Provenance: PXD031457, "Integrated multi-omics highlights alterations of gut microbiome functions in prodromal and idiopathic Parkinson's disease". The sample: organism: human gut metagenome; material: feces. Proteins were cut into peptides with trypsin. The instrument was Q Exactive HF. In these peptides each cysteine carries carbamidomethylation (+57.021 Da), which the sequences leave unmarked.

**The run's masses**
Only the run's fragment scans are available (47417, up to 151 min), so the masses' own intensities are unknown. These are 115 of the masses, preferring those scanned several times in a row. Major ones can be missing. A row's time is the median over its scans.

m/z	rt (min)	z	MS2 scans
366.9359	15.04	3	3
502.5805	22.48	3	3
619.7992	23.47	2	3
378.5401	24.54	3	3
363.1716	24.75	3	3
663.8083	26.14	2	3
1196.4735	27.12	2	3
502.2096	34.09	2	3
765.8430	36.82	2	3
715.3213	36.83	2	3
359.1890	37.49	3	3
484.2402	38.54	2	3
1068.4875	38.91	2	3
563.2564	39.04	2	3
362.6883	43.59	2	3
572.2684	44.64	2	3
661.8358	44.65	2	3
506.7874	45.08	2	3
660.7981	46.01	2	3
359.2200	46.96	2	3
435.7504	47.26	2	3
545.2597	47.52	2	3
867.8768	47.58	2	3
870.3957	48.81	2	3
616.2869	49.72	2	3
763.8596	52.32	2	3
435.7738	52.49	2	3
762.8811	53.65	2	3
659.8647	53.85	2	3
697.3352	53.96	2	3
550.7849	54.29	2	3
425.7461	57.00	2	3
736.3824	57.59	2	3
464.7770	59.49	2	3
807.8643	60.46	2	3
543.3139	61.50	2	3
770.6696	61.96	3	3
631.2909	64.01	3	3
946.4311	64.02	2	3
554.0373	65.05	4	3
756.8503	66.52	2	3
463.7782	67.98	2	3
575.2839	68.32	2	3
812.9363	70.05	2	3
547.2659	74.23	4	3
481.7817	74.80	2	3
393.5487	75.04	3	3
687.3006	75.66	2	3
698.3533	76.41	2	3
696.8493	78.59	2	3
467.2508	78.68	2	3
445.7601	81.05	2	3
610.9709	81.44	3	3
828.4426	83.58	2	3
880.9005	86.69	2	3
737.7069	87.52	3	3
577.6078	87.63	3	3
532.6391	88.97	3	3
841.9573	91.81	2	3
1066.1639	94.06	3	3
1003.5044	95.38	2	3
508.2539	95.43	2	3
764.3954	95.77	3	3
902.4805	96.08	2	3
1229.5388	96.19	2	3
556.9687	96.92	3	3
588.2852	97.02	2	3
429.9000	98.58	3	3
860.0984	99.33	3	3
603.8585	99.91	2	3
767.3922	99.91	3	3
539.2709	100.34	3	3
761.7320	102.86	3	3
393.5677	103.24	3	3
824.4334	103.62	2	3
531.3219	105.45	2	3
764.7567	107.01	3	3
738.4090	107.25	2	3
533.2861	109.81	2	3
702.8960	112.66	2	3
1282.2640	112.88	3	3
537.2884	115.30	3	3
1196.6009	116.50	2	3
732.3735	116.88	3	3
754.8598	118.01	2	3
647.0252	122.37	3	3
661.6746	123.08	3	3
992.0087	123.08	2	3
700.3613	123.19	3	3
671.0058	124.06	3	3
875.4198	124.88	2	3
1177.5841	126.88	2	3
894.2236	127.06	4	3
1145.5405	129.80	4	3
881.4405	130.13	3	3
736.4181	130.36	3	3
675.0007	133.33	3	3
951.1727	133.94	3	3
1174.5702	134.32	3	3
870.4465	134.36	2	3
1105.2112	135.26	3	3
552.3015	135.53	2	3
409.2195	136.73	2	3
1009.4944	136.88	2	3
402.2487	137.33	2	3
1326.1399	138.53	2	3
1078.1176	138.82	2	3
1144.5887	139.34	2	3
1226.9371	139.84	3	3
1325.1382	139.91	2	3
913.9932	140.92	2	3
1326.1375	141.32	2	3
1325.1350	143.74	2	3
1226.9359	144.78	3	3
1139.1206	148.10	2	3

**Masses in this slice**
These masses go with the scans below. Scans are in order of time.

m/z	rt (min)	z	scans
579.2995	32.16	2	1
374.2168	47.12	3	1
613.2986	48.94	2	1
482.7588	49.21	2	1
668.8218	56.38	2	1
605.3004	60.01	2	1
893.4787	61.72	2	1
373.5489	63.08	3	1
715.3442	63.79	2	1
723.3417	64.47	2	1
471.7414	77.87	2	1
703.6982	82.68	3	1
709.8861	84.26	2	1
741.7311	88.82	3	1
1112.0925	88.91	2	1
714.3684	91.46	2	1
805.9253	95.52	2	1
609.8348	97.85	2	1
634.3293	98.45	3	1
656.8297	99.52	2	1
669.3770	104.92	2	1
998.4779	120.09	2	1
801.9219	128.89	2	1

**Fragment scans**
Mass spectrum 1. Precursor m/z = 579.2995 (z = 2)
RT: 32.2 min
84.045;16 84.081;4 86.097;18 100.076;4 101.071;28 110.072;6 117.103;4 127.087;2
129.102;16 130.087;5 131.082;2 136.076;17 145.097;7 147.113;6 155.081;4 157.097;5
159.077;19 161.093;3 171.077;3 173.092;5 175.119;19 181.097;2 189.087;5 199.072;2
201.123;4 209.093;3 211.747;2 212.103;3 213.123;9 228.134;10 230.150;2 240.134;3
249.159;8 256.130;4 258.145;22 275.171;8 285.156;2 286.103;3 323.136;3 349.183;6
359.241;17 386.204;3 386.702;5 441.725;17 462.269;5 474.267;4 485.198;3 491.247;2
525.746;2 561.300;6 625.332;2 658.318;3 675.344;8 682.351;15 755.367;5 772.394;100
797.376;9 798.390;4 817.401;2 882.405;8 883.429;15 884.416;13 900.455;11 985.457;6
What it could be:
1) TGVQPNSDAIR [99%]
Labelled peaks: 84.045 imm Q-NH3, 86.097 imm L/I, 101.071 imm Q, 129.102 internal-GV-CO, 131.082 a2, 157.097 internal-GV, 159.077 b2, 175.119 y1, 212.103 internal-PN, 228.134 internal-VQ, 230.150 a3, 240.134 b3-H2O, 258.145 b3, 285.156 internal-GVQ, 359.241 y3, 386.204 b4, 386.702 y7^2, 441.725 y8-H2O^2, 474.267 y4, 485.198 internal-PNSDA, 561.300 y5, 658.318 y6-NH3, 675.344 y6, 755.367 y7-NH3, 772.394 y7, 883.429 y8-NH3, 900.455 y8

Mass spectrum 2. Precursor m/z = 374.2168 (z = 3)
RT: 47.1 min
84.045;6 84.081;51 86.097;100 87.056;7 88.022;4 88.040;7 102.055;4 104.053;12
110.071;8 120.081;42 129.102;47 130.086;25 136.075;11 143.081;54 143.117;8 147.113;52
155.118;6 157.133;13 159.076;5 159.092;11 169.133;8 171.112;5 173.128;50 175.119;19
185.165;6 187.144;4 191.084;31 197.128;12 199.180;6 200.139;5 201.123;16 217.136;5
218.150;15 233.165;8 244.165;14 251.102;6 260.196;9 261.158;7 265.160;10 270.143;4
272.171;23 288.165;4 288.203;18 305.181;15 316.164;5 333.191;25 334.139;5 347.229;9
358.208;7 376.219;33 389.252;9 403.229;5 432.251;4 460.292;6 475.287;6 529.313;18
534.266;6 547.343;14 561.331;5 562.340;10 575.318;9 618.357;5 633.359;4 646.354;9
What it could be:
1) KLFADAVASAK [99%]
Labelled peaks: 84.081 imm K-NH3, 86.097 imm L/I, 88.040 imm D, 120.081 imm F, 129.102 y1-H2O, 130.086 y1-NH3, 147.113 y1, 200.139 y2-H2O, 201.123 y2-NH3, 218.150 y2, 288.165 b5^2, 305.181 y3, 334.139 internal-FAD, 358.208 y4-H2O, 376.219 y4, 389.252 b3, 460.292 b4, 475.287 y5, 575.318 b5, 618.357 a6, 646.354 b6

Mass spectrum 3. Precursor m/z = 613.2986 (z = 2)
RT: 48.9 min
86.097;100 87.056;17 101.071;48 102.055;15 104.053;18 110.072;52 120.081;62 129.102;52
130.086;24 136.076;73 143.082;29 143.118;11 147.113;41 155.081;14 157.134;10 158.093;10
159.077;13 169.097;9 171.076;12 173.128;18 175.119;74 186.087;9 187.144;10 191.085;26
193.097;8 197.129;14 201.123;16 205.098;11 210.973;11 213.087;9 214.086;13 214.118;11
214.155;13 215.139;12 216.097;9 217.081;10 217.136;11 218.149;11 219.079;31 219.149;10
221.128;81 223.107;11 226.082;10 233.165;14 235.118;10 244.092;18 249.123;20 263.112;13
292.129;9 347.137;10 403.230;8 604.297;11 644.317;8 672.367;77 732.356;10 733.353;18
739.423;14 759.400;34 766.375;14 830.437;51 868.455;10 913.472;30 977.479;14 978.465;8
What it could be:
1) TFM[Oxidation]ASPATIDR [99%]
Labelled peaks: 86.097 imm L/I, 104.053 imm M, 120.081 imm F, 158.093 y1-NH3, 175.119 y1, 221.128 a2, 249.123 b2, 403.230 y3, 604.297 prec-H2O^2, 672.367 y6, 759.400 y7, 830.437 y8, 913.472 y9-CH4SO, 977.479 y9

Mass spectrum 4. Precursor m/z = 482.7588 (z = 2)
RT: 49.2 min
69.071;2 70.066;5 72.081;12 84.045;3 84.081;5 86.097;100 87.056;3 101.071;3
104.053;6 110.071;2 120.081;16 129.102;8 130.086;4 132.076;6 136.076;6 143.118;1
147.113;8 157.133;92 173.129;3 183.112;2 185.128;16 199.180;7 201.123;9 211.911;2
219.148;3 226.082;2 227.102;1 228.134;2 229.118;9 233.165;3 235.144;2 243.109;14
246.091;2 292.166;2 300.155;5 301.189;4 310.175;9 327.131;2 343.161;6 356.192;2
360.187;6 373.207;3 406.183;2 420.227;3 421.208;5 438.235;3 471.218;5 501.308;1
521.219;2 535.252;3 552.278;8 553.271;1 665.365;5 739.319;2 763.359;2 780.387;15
What it could be:
1) AIDINQYK [99%]
Labelled peaks: 84.045 imm Q-NH3, 84.081 imm K-NH3, 86.097 imm L/I, 87.056 imm N, 101.071 imm Q, 129.102 y1-H2O, 130.086 y1-NH3, 136.076 imm Y, 147.113 y1, 157.133 a2, 185.128 b2, 201.123 internal-ID-CO, 228.134 internal-IN, 229.118 internal-ID, 243.109 internal-NQ, 292.166 y2-H2O, 300.155 b3, 310.175 y2, 343.161 internal-DIN, 356.192 internal-INQ, 421.208 y3-NH3, 438.235 y3, 471.218 internal-DINQ, 535.252 y4-NH3, 552.278 y4, 665.365 y5, 763.359 y6-NH3, 780.387 y6

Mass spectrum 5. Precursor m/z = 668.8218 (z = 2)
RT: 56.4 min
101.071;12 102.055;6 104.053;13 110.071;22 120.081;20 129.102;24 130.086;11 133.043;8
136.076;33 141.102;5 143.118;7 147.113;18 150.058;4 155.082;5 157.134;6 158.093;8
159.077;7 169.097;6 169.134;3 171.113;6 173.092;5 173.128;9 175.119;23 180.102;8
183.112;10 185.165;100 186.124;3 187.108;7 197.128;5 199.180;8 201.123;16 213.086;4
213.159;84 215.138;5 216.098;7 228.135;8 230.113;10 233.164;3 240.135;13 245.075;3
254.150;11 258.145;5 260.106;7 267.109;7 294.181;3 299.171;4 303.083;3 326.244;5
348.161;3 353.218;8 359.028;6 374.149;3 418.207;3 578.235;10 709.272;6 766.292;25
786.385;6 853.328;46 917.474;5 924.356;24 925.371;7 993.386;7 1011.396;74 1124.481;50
What it could be:
1) VILSASGMCDAGR [95%]
Labelled peaks: 104.053 imm M, 133.043 imm C(cam), 158.093 y1-NH3, 159.077 internal-SA, 173.128 internal-LS-CO, 175.119 y1, 183.112 internal-LS-H2O, 185.165 a2, 201.123 internal-LS, 213.159 b2, 216.098 internal-ASG, 326.244 b3, 418.207 y4, 578.235 y5, 709.272 y6, 766.292 y7, 853.328 y8, 924.356 y9, 993.386 y10-H2O, 1011.396 y10, 1124.481 y11

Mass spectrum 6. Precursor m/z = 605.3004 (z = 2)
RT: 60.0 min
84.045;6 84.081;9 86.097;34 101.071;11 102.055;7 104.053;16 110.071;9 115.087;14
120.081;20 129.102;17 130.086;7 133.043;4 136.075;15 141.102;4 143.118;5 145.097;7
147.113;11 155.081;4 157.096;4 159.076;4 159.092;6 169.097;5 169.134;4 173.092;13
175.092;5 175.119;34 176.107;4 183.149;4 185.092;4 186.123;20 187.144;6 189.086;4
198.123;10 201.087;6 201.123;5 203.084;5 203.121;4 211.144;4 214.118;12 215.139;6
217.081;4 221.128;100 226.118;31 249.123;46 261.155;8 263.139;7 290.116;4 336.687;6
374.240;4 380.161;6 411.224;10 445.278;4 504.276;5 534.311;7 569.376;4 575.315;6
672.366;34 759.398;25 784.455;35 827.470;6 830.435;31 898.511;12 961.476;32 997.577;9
Against scan 3, this peptide measures about 16.00 Da lighter. The peaks in common include scan 3's b2, y1, y6, y7 and y8. Moved by the same mass: that scan's y9 to 961.476.
What it could be:
1) TFMASPATIDR [99%]
Labelled peaks: 86.097 imm L/I, 104.053 imm M, 120.081 imm F, 141.102 internal-PA-CO, 145.097 internal-AT-CO, 155.081 internal-AT-H2O, 157.096 internal-SP-CO, 159.076 internal-AS, 169.097 internal-PA, 173.092 internal-AT, 175.119 y1, 185.092 internal-SP, 187.144 internal-TI-CO, 203.084 internal-MA, 215.139 internal-TI, 221.128 a2, 249.123 b2, 290.116 internal-MAS, 336.687 y6^2, 380.161 b3, 504.276 y4, 575.315 y5, 672.366 y6, 759.398 y7, 830.435 y8, 961.476 y9

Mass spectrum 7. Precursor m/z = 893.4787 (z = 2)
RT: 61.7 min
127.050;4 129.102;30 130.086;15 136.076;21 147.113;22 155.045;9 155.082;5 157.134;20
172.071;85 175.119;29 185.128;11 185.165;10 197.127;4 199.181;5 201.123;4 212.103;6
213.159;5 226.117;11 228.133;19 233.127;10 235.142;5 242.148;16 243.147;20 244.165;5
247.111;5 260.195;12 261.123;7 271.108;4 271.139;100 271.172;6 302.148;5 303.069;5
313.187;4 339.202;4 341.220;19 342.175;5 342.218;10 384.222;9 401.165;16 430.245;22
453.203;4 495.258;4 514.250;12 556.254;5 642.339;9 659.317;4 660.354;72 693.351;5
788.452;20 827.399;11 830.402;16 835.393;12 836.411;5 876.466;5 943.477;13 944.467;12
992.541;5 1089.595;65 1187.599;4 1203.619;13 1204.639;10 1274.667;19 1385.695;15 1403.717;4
What it could be:
1) GNVIQANPGFKPSSEIK [99%]
Labelled peaks: 129.102 y1-H2O, 130.086 y1-NH3, 147.113 y1, 155.045 b2-NH3, 155.082 internal-PG, 172.071 b2, 185.165 internal-VI-CO, 212.103 internal-NP, 213.159 internal-VI, 242.148 internal-IQ, 243.147 a3, 260.195 y2, 271.139 b3, 302.148 internal-PGF, 313.187 internal-IQA, 341.220 internal-VIQ, 384.222 b4, 401.165 internal-PSSE, 430.245 internal-PGFK, 495.258 b5-NH3, 514.250 internal-PSSEI, 642.339 y6-H2O, 660.354 y6, 693.351 y13-NH3^2, 788.452 y7, 992.541 y9, 1089.595 y10, 1203.619 y11, 1274.667 y12, 1385.695 y13-NH3

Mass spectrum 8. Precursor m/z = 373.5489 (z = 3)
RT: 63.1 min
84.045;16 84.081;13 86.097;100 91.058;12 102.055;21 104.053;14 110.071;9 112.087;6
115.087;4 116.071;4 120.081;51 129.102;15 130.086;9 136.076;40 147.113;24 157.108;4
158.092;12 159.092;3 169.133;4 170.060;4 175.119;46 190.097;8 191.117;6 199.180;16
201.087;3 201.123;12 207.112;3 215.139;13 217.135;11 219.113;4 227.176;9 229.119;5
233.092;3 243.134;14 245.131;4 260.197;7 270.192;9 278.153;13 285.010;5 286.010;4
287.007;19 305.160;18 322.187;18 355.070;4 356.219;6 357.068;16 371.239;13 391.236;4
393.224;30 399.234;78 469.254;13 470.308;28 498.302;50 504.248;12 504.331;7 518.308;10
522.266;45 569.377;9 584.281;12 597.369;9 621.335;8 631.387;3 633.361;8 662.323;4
What it could be:
1) RLEVVEAFR [99%]
Labelled peaks: 84.045 imm E-H2O, 86.097 imm L/I, 102.055 imm E, 112.087 imm R-NH3, 120.081 imm F, 157.108 y1-H2O, 158.092 y1-NH3, 175.119 y1, 191.117 b3-H2O^2, 201.087 internal-EA, 201.123 internal-EV-CO, 215.139 internal-LE-CO, 219.113 internal-AF, 229.119 internal-EV, 243.134 internal-LE, 270.192 b2, 305.160 y2-NH3, 322.187 y2, 371.239 a3, 393.224 y3, 399.234 b3, 470.308 a4, 498.302 b4, 522.266 y4, 569.377 a5, 597.369 b5, 621.335 y5

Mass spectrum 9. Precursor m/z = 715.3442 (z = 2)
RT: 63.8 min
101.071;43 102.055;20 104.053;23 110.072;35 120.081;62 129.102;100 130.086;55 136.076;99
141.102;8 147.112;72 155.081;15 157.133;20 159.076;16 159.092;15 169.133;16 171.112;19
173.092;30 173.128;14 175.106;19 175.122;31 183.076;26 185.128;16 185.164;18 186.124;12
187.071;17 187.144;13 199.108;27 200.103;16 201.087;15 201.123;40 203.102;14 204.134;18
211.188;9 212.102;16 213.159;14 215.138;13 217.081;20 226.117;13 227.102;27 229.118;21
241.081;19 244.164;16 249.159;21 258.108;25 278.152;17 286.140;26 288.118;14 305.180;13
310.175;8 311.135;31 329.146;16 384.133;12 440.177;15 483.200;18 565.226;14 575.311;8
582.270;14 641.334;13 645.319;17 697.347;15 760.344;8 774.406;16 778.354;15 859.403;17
What it could be:
1) EAQELVDHMVMK [99%]
Labelled peaks: 101.071 imm Q, 102.055 a1, 104.053 imm M, 110.072 imm H, 129.102 y1-H2O, 130.086 y1-NH3, 147.112 y1, 173.092 a2, 183.076 b2-H2O, 201.087 b2, 278.152 y2, 311.135 b3-H2O, 329.146 b3, 384.133 internal-DHM, 440.177 b4-H2O, 483.200 internal-VDHM, 645.319 y5, 760.344 y6, 859.403 y7

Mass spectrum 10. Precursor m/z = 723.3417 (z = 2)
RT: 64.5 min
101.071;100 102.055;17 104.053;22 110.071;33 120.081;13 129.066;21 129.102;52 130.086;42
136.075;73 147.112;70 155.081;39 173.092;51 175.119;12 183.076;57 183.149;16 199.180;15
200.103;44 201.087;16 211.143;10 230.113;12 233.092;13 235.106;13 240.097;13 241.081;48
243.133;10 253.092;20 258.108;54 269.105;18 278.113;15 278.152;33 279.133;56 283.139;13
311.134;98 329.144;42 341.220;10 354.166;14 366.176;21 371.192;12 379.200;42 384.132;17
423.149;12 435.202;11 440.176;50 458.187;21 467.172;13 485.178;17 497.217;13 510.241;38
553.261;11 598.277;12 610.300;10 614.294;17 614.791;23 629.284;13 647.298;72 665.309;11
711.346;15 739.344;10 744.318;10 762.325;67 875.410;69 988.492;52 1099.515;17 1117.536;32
Against scan 9, the neutral mass is about 15.99 Da heavier. The peaks in common include scan 9's b2, b3, y1 and y2. Moved by the same mass: that scan's y7 to 875.410.
What it could be:
1) EAQELVDHM[Oxidation]VMK [98%]
Labelled peaks: 101.071 imm Q, 102.055 a1, 104.053 imm M, 110.071 imm H, 129.102 y1-H2O, 130.086 y1-NH3, 147.112 y1, 173.092 a2, 183.076 b2-H2O, 200.103 internal-AQ, 201.087 b2, 230.113 internal-QE-CO, 240.097 internal-QE-H2O, 243.133 internal-EL, 253.092 internal-DH, 258.108 internal-QE, 278.152 y2, 311.134 b3-H2O, 329.144 b3, 371.192 internal-QEL, 440.176 b4-H2O, 458.187 b4, 553.261 b5-H2O, 614.294 y10-H2O^2, 614.791 y10-NH3^2, 875.410 y7, 988.492 y8, 1099.515 y9-H2O, 1117.536 y9

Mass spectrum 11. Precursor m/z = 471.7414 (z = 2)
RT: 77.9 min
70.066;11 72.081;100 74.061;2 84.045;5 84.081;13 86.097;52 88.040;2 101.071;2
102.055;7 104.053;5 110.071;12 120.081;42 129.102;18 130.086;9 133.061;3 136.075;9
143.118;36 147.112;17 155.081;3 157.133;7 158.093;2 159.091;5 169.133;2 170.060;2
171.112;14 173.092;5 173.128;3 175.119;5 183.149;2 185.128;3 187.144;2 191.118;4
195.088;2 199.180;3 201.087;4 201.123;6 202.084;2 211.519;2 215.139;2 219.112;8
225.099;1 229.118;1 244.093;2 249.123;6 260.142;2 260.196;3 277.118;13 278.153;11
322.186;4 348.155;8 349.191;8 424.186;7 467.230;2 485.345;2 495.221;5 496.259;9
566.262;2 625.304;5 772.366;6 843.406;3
What it could be:
1) VAFEFAMK [99%]
Labelled peaks: 72.081 imm V, 84.045 imm E-H2O, 84.081 imm K-NH3, 102.055 imm E, 104.053 imm M, 120.081 imm F, 129.102 y1-H2O, 130.086 y1-NH3, 143.118 a2, 147.112 y1, 171.112 b2, 191.118 internal-AF-CO, 219.112 internal-AF, 249.123 internal-FE-CO, 260.142 y2-H2O, 277.118 internal-FE, 278.153 y2, 348.155 internal-AFE, 349.191 y3, 424.186 internal-FEF, 495.221 internal-AFEF, 496.259 y4, 625.304 y5, 772.366 y6, 843.406 y7

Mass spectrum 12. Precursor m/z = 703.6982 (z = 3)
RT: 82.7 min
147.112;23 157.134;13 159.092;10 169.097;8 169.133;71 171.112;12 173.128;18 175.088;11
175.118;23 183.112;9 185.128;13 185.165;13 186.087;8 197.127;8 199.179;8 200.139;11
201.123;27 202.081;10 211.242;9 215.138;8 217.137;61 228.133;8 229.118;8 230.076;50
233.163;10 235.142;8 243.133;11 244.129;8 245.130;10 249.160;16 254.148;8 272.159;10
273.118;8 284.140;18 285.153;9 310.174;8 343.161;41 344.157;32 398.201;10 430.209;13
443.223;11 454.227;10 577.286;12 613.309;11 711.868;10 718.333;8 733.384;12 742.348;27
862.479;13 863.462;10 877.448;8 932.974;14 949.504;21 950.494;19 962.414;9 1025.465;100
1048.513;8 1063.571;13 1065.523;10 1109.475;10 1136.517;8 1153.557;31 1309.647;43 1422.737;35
What it could be:
1) IMGTNAVIGVKPADEYQFR [90%]
Labelled peaks: 175.118 y1, 217.137 a2, 245.130 b2, 273.118 internal-GTN, 284.140 b3-H2O, 285.153 internal-NAV, 344.157 internal-GTNA, 577.286 y9^2, 613.309 y4, 711.868 y12^2, 742.348 y5, 932.974 y17^2, 1025.465 y8, 1136.517 y9-NH3, 1153.557 y9, 1309.647 y11, 1422.737 y12

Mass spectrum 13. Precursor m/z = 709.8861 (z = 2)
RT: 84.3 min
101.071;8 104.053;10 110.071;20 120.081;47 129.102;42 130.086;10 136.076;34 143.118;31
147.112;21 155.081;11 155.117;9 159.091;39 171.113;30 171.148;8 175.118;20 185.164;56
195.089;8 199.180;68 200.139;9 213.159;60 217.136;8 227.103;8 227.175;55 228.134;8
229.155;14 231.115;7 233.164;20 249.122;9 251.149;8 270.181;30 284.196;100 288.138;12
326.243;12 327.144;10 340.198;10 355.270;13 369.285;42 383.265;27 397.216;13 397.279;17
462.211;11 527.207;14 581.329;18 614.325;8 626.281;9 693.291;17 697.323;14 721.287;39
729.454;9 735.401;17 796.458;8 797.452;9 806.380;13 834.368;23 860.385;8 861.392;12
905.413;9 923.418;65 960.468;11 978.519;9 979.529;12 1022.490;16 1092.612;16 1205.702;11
What it could be:
1) LLGIVPEANDGHLA [99%]
Labelled peaks: 110.071 imm H, 199.180 a2, 227.175 b2, 270.181 internal-GIV, 284.196 b3, 340.198 y3, 369.285 a4, 383.265 internal-LGIV, 397.216 y4, 397.279 b4, 462.211 y9^2, 527.207 internal-PEAND, 626.281 y6, 697.323 y7, 905.413 y9-H2O, 923.418 y9, 1022.490 y10

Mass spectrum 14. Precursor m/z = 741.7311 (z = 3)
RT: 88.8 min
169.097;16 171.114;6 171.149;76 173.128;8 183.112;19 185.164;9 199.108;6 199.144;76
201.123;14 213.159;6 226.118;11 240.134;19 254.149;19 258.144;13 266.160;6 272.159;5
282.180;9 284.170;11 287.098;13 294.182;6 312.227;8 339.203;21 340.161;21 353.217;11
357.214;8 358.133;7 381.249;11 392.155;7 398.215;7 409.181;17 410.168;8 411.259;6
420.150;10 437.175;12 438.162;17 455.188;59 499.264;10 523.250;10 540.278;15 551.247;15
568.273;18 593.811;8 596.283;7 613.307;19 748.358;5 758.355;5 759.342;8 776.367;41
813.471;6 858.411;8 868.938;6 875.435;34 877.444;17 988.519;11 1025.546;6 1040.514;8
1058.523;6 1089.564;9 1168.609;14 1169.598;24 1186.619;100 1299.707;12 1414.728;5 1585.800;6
What it could be:
1) VVISAPAGNDLPTIVYNTNHK [99%]
Labelled peaks: 169.097 internal-AP, 171.114 internal-PT-CO, 171.149 a2, 173.128 internal-IS-CO, 183.112 internal-IS-H2O, 185.164 internal-VI-CO, 199.108 internal-PT, 199.144 b2, 201.123 internal-IS, 213.159 internal-VI, 226.118 internal-PAG, 240.134 internal-APA, 254.149 internal-ISA-H2O, 266.160 y2-H2O, 272.159 internal-ISA, 284.170 y2, 287.098 internal-GND, 312.227 b3, 340.161 internal-PAGN, 358.133 internal-AGND, 381.249 b4-H2O, 398.215 y3, 411.259 internal-PTIV, 455.188 internal-PAGND, 499.264 y4, 568.273 internal-PAGNDL, 593.811 y10^2, 596.283 y5-NH3, 613.307 y5, 758.355 y6-H2O, 759.342 y6-NH3, 776.367 y6, 858.411 y7-NH3, 868.938 y16-NH3^2, 875.435 y7, 877.444 y16^2, 988.519 y8, 1089.564 y9, 1168.609 y10-H2O, 1169.598 y10-NH3, 1186.619 y10, 1299.707 y11, 1414.728 y12, 1585.800 y14

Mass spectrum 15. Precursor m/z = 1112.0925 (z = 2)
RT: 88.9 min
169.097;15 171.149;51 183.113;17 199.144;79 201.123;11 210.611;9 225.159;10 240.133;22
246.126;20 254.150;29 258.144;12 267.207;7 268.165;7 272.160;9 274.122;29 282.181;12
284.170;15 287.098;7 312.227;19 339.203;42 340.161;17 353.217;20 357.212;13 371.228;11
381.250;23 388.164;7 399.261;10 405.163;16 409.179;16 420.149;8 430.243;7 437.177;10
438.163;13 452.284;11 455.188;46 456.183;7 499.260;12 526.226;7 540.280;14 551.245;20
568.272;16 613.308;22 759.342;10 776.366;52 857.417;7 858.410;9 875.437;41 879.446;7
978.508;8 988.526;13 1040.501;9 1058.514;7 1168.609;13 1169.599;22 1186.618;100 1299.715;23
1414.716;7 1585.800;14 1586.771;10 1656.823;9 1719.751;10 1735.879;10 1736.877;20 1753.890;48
The same neutral mass as scan 14, in a different charge state and at about the same time. Recurring here: scan 14's y5, y6, y7, y8, y10, y11, y12 and y14.
What it could be:
1) VVISAPAGNDLPTIVYNTNHK [99%]
Labelled peaks: 169.097 internal-AP, 171.149 a2, 183.113 internal-IS-H2O, 199.144 b2, 201.123 internal-IS, 240.133 internal-APA, 254.150 internal-ISA-H2O, 272.160 internal-ISA, 284.170 y2, 287.098 internal-GND, 312.227 b3, 340.161 internal-PAGN, 371.228 internal-VISA, 381.250 b4-H2O, 399.261 b4, 452.284 b5-H2O, 455.188 internal-PAGND, 499.260 y4, 568.272 internal-PAGNDL, 613.308 y5, 759.342 y6-NH3, 776.366 y6, 857.417 y7-H2O, 858.410 y7-NH3, 875.437 y7, 988.526 y8, 1168.609 y10-H2O, 1169.599 y10-NH3, 1186.618 y10, 1299.715 y11, 1414.716 y12, 1585.800 y14, 1656.823 y15, 1735.879 y16-H2O, 1736.877 y16-NH3, 1753.890 y16

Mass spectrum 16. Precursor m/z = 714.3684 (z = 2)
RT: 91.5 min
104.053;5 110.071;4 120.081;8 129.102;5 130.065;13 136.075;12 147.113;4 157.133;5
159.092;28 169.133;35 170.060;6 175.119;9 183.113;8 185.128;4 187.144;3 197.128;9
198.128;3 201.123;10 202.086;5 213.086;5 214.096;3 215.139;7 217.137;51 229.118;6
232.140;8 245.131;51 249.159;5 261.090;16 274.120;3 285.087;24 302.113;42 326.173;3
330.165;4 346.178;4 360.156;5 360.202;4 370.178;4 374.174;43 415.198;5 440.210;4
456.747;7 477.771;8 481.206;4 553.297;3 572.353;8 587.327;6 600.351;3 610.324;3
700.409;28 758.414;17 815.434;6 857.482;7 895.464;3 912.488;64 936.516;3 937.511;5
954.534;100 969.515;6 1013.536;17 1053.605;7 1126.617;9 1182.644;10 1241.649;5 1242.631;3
What it could be:
1) WDITPDLNIQGR [99%]
Labelled peaks: 159.092 imm W, 175.119 y1, 232.140 y2, 274.120 a2, 302.113 b2, 326.173 internal-PDL, 330.165 internal-DIT, 360.202 y3, 415.198 b3, 440.210 internal-PDLN, 456.747 y8^2, 553.297 internal-PDLNI, 587.327 y5, 700.409 y6, 815.434 y7, 895.464 y8-NH3, 912.488 y8, 1013.536 y9, 1126.617 y10, 1241.649 y11

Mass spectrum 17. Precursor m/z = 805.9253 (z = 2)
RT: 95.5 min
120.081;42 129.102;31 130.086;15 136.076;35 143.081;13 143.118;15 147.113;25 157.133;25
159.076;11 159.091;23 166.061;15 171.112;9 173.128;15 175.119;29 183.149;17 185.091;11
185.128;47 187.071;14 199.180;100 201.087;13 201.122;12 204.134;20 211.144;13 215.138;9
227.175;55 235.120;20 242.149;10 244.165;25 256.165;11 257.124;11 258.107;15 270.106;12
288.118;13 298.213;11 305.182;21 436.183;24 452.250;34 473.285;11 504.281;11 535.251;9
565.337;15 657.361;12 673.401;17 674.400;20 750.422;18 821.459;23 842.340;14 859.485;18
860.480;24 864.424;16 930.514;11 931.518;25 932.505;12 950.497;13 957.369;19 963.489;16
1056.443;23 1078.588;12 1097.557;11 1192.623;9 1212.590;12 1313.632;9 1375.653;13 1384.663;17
What it could be:
1) IIATDFEAGQIFTGK [99%]
Labelled peaks: 120.081 imm F, 129.102 y1-H2O, 130.086 y1-NH3, 147.113 y1, 199.180 a2, 204.134 y2, 227.175 b2, 257.124 internal-AGQ, 258.107 internal-EAG, 270.106 internal-ATD-H2O, 288.118 internal-ATD, 298.213 b3, 305.182 y3, 452.250 y4, 565.337 y5, 750.422 y7, 821.459 y8, 950.497 y9, 1097.557 y10, 1212.590 y11, 1313.632 y12, 1384.663 y13

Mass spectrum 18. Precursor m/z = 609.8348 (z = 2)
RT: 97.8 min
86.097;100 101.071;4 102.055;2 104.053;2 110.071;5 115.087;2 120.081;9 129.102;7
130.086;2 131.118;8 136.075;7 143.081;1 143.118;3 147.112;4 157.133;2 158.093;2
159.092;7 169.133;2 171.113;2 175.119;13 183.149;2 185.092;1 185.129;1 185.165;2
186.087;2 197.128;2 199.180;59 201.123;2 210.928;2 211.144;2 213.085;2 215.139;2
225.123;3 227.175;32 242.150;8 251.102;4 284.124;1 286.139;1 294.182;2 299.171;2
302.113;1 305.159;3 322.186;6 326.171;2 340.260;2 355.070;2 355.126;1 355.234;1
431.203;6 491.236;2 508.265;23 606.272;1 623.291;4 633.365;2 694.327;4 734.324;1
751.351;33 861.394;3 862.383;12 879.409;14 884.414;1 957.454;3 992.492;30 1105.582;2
What it could be:
1) IILQGADWFR [99%]
Labelled peaks: 86.097 imm L/I, 101.071 imm Q, 120.081 imm F, 158.093 y1-NH3, 159.092 imm W, 175.119 y1, 186.087 internal-QG, 199.180 a2, 227.175 b2, 242.150 internal-LQ, 299.171 internal-LQG, 302.113 internal-DW, 305.159 y2-NH3, 322.186 y2, 340.260 b3, 355.234 internal-ILQ, 431.203 y7-H2O^2, 491.236 y3-NH3, 508.265 y3, 606.272 y4-NH3, 623.291 y4, 694.327 y5, 734.324 y6-NH3, 751.351 y6, 861.394 y7-H2O, 862.383 y7-NH3, 879.409 y7, 992.492 y8, 1105.582 y9

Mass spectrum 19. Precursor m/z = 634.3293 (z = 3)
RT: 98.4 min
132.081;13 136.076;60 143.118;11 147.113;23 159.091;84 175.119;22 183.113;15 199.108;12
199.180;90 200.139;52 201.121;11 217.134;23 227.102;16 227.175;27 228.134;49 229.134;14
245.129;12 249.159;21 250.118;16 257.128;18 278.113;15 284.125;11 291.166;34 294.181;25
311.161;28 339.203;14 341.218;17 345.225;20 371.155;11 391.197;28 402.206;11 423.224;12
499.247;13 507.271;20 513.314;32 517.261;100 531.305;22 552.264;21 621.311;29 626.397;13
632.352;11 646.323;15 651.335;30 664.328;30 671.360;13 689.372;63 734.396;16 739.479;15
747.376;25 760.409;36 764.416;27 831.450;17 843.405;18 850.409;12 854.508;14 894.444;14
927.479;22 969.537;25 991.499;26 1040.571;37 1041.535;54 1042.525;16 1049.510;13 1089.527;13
What it could be:
1) IKDLDEELNAAGTWIGR [99%]
Labelled peaks: 159.091 imm W, 175.119 y1, 339.203 b3-H2O, 345.225 y3, 531.305 y4, 632.352 y5, 671.360 y6-H2O, 689.372 y6, 760.409 y7, 831.450 y8, 843.405 b7, 894.444 y16^2, 927.479 y9-H2O, 1040.571 y10-H2O, 1041.535 y10-NH3

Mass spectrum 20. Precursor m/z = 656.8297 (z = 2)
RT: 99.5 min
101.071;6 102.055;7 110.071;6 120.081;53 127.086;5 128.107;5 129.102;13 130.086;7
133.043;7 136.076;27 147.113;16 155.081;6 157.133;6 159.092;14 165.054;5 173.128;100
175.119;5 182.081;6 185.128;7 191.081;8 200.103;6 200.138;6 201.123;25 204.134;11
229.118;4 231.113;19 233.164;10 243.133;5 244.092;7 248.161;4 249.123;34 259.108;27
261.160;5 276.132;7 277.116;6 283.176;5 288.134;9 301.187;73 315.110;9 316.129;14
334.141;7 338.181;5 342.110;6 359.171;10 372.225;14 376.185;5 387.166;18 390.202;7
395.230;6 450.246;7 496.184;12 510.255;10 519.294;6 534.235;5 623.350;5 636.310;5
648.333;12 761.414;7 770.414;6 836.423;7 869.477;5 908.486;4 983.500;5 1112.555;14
What it could be:
1) EFGAFIEFAPGK [99%]
Labelled peaks: 102.055 a1, 120.081 imm F, 127.086 internal-PG-CO, 129.102 y1-H2O, 130.086 y1-NH3, 147.113 y1, 155.081 internal-PG, 204.134 y2, 233.164 internal-FI-CO, 243.133 internal-IE, 249.123 a2, 259.108 b2-H2O, 261.160 internal-FI, 276.132 internal-FGA, 277.116 b2, 283.176 y3-H2O, 301.187 y3, 316.129 b3-H2O, 334.141 b3, 372.225 y4, 387.166 b4-H2O, 390.202 internal-FIE, 510.255 y10-NH3^2, 519.294 y5, 534.235 b5-H2O, 648.333 y6, 761.414 y7, 908.486 y8

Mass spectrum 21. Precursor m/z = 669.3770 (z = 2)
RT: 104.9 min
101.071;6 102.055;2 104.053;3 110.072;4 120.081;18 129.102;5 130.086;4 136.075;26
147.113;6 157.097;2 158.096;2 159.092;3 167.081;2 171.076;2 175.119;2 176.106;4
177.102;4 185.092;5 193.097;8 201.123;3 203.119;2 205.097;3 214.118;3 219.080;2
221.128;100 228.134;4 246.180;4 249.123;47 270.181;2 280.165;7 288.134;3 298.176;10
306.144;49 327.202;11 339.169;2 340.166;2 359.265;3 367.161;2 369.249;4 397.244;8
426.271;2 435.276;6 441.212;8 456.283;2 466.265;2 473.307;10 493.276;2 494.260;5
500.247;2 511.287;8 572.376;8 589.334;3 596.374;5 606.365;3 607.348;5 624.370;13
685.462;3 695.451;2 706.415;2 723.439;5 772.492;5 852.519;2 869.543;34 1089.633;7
What it could be:
1) TFGYPSIVNLVK [99%]
Labelled peaks: 120.081 imm F, 129.102 y1-H2O, 130.086 y1-NH3, 136.075 imm Y, 147.113 y1, 157.097 internal-PS-CO, 167.081 internal-PS-H2O, 177.102 internal-FG-CO, 185.092 internal-PS, 201.123 internal-SI, 205.097 internal-FG, 214.118 internal-VN, 221.128 a2, 228.134 internal-NL, 246.180 y2, 249.123 b2, 280.165 internal-PSI-H2O, 288.134 b3-H2O, 298.176 internal-PSI, 306.144 b3, 327.202 internal-IVN, 359.265 y3, 397.244 internal-PSIV, 426.271 y8-H2O^2, 435.276 y8^2, 456.283 y4-NH3, 473.307 y4, 511.287 internal-PSIVN, 572.376 y5, 624.370 internal-PSIVNL, 685.462 y6, 772.492 y7, 852.519 y8-NH3, 869.543 y8, 1089.633 y10

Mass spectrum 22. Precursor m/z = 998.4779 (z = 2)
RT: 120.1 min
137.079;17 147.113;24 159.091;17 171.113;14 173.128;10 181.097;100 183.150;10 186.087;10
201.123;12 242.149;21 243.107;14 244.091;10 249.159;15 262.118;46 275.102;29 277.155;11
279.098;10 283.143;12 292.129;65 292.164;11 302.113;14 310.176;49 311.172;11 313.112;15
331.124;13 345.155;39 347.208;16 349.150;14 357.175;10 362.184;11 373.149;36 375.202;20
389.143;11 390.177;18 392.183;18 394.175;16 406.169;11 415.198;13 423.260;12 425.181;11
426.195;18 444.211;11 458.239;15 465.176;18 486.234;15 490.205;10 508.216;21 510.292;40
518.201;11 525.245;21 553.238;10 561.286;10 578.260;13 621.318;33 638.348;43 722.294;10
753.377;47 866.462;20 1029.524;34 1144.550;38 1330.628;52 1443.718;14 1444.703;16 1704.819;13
What it could be:
1) YQGGFIWDYIDQSIYK [99%]
Labelled peaks: 147.113 y1, 159.091 imm W, 173.128 internal-SI-CO, 186.087 internal-QG, 201.123 internal-SI, 243.107 internal-QGG, 244.091 internal-DQ, 249.159 internal-YI-CO, 262.118 internal-GGF, 275.102 b2-NH3, 277.155 internal-YI, 279.098 internal-DY, 292.129 b2, 292.164 y2-H2O, 302.113 internal-WD, 310.176 y2, 313.112 internal-DQS-H2O, 331.124 internal-DQS, 349.150 b3, 357.175 internal-IDQ, 375.202 internal-GGFI, 389.143 b4-NH3, 390.177 internal-QGGF, 392.183 internal-DYI, 406.169 b4, 415.198 internal-IWD, 423.260 y3, 444.211 internal-IDQS, 465.176 internal-WDY, 510.292 y4, 525.245 a5, 553.238 b5, 578.260 internal-IWDY, 621.318 y5-NH3, 638.348 y5, 753.377 y6, 866.462 y7, 1029.524 y8, 1144.550 y9, 1330.628 y10, 1443.718 y11, 1704.819 y14

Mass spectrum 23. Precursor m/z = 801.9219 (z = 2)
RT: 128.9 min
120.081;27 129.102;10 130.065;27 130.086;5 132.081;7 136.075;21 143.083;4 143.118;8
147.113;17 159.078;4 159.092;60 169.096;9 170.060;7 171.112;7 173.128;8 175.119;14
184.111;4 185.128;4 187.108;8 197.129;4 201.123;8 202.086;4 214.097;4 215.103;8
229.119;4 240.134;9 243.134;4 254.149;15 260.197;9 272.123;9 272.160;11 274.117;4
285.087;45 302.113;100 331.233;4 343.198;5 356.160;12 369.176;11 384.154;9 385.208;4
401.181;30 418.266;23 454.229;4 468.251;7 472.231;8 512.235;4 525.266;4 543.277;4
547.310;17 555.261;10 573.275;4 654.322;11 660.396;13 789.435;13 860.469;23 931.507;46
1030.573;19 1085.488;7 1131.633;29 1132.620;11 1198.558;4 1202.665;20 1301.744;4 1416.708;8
What it could be:
1) WDVATVAAEIESALK [99%]
Labelled peaks: 129.102 y1-H2O, 130.086 y1-NH3, 143.083 internal-AA, 143.118 internal-VA-CO, 147.113 y1, 159.078 internal-SA, 159.092 imm W, 171.112 internal-VA, 173.128 internal-TV-CO, 185.128 internal-AL, 187.108 internal-DV-CO, 201.123 internal-TV, 215.103 internal-DV, 243.134 internal-EI, 254.149 internal-VAT-H2O, 260.197 y2, 272.123 internal-AAE, 272.160 internal-VAT, 274.117 a2, 302.113 b2, 331.233 y3, 343.198 internal-ATVA, 385.208 internal-AAEI, 401.181 b3, 418.266 y4, 547.310 y5, 555.261 b5-H2O, 654.322 b6-H2O, 660.396 y6, 789.435 y7, 860.469 y8, 931.507 y9, 1030.573 y10, 1131.633 y11, 1202.665 y12, 1301.744 y13

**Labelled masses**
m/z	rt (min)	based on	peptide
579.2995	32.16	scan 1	TGVQPNSDAIR
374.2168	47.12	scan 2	KLFADAVASAK
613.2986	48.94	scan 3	TFM[Oxidation]ASPATIDR
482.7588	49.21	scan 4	AIDINQYK
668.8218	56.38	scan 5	VILSASGMCDAGR
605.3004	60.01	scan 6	TFMASPATIDR
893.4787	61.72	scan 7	GNVIQANPGFKPSSEIK
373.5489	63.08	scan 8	RLEVVEAFR
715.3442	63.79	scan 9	EAQELVDHMVMK
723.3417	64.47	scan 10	EAQELVDHM[Oxidation]VMK
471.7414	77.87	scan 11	VAFEFAMK
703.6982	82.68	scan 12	IMGTNAVIGVKPADEYQFR
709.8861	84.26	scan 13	LLGIVPEANDGHLA
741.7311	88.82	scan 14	VVISAPAGNDLPTIVYNTNHK
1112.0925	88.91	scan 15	VVISAPAGNDLPTIVYNTNHK
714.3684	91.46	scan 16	WDITPDLNIQGR
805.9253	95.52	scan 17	IIATDFEAGQIFTGK
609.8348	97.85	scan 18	IILQGADWFR
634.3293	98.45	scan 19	IKDLDEELNAAGTWIGR
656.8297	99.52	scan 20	EFGAFIEFAPGK
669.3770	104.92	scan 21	TFGYPSIVNLVK
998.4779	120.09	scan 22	YQGGFIWDYIDQSIYK
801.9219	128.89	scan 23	WDVATVAAEIESALK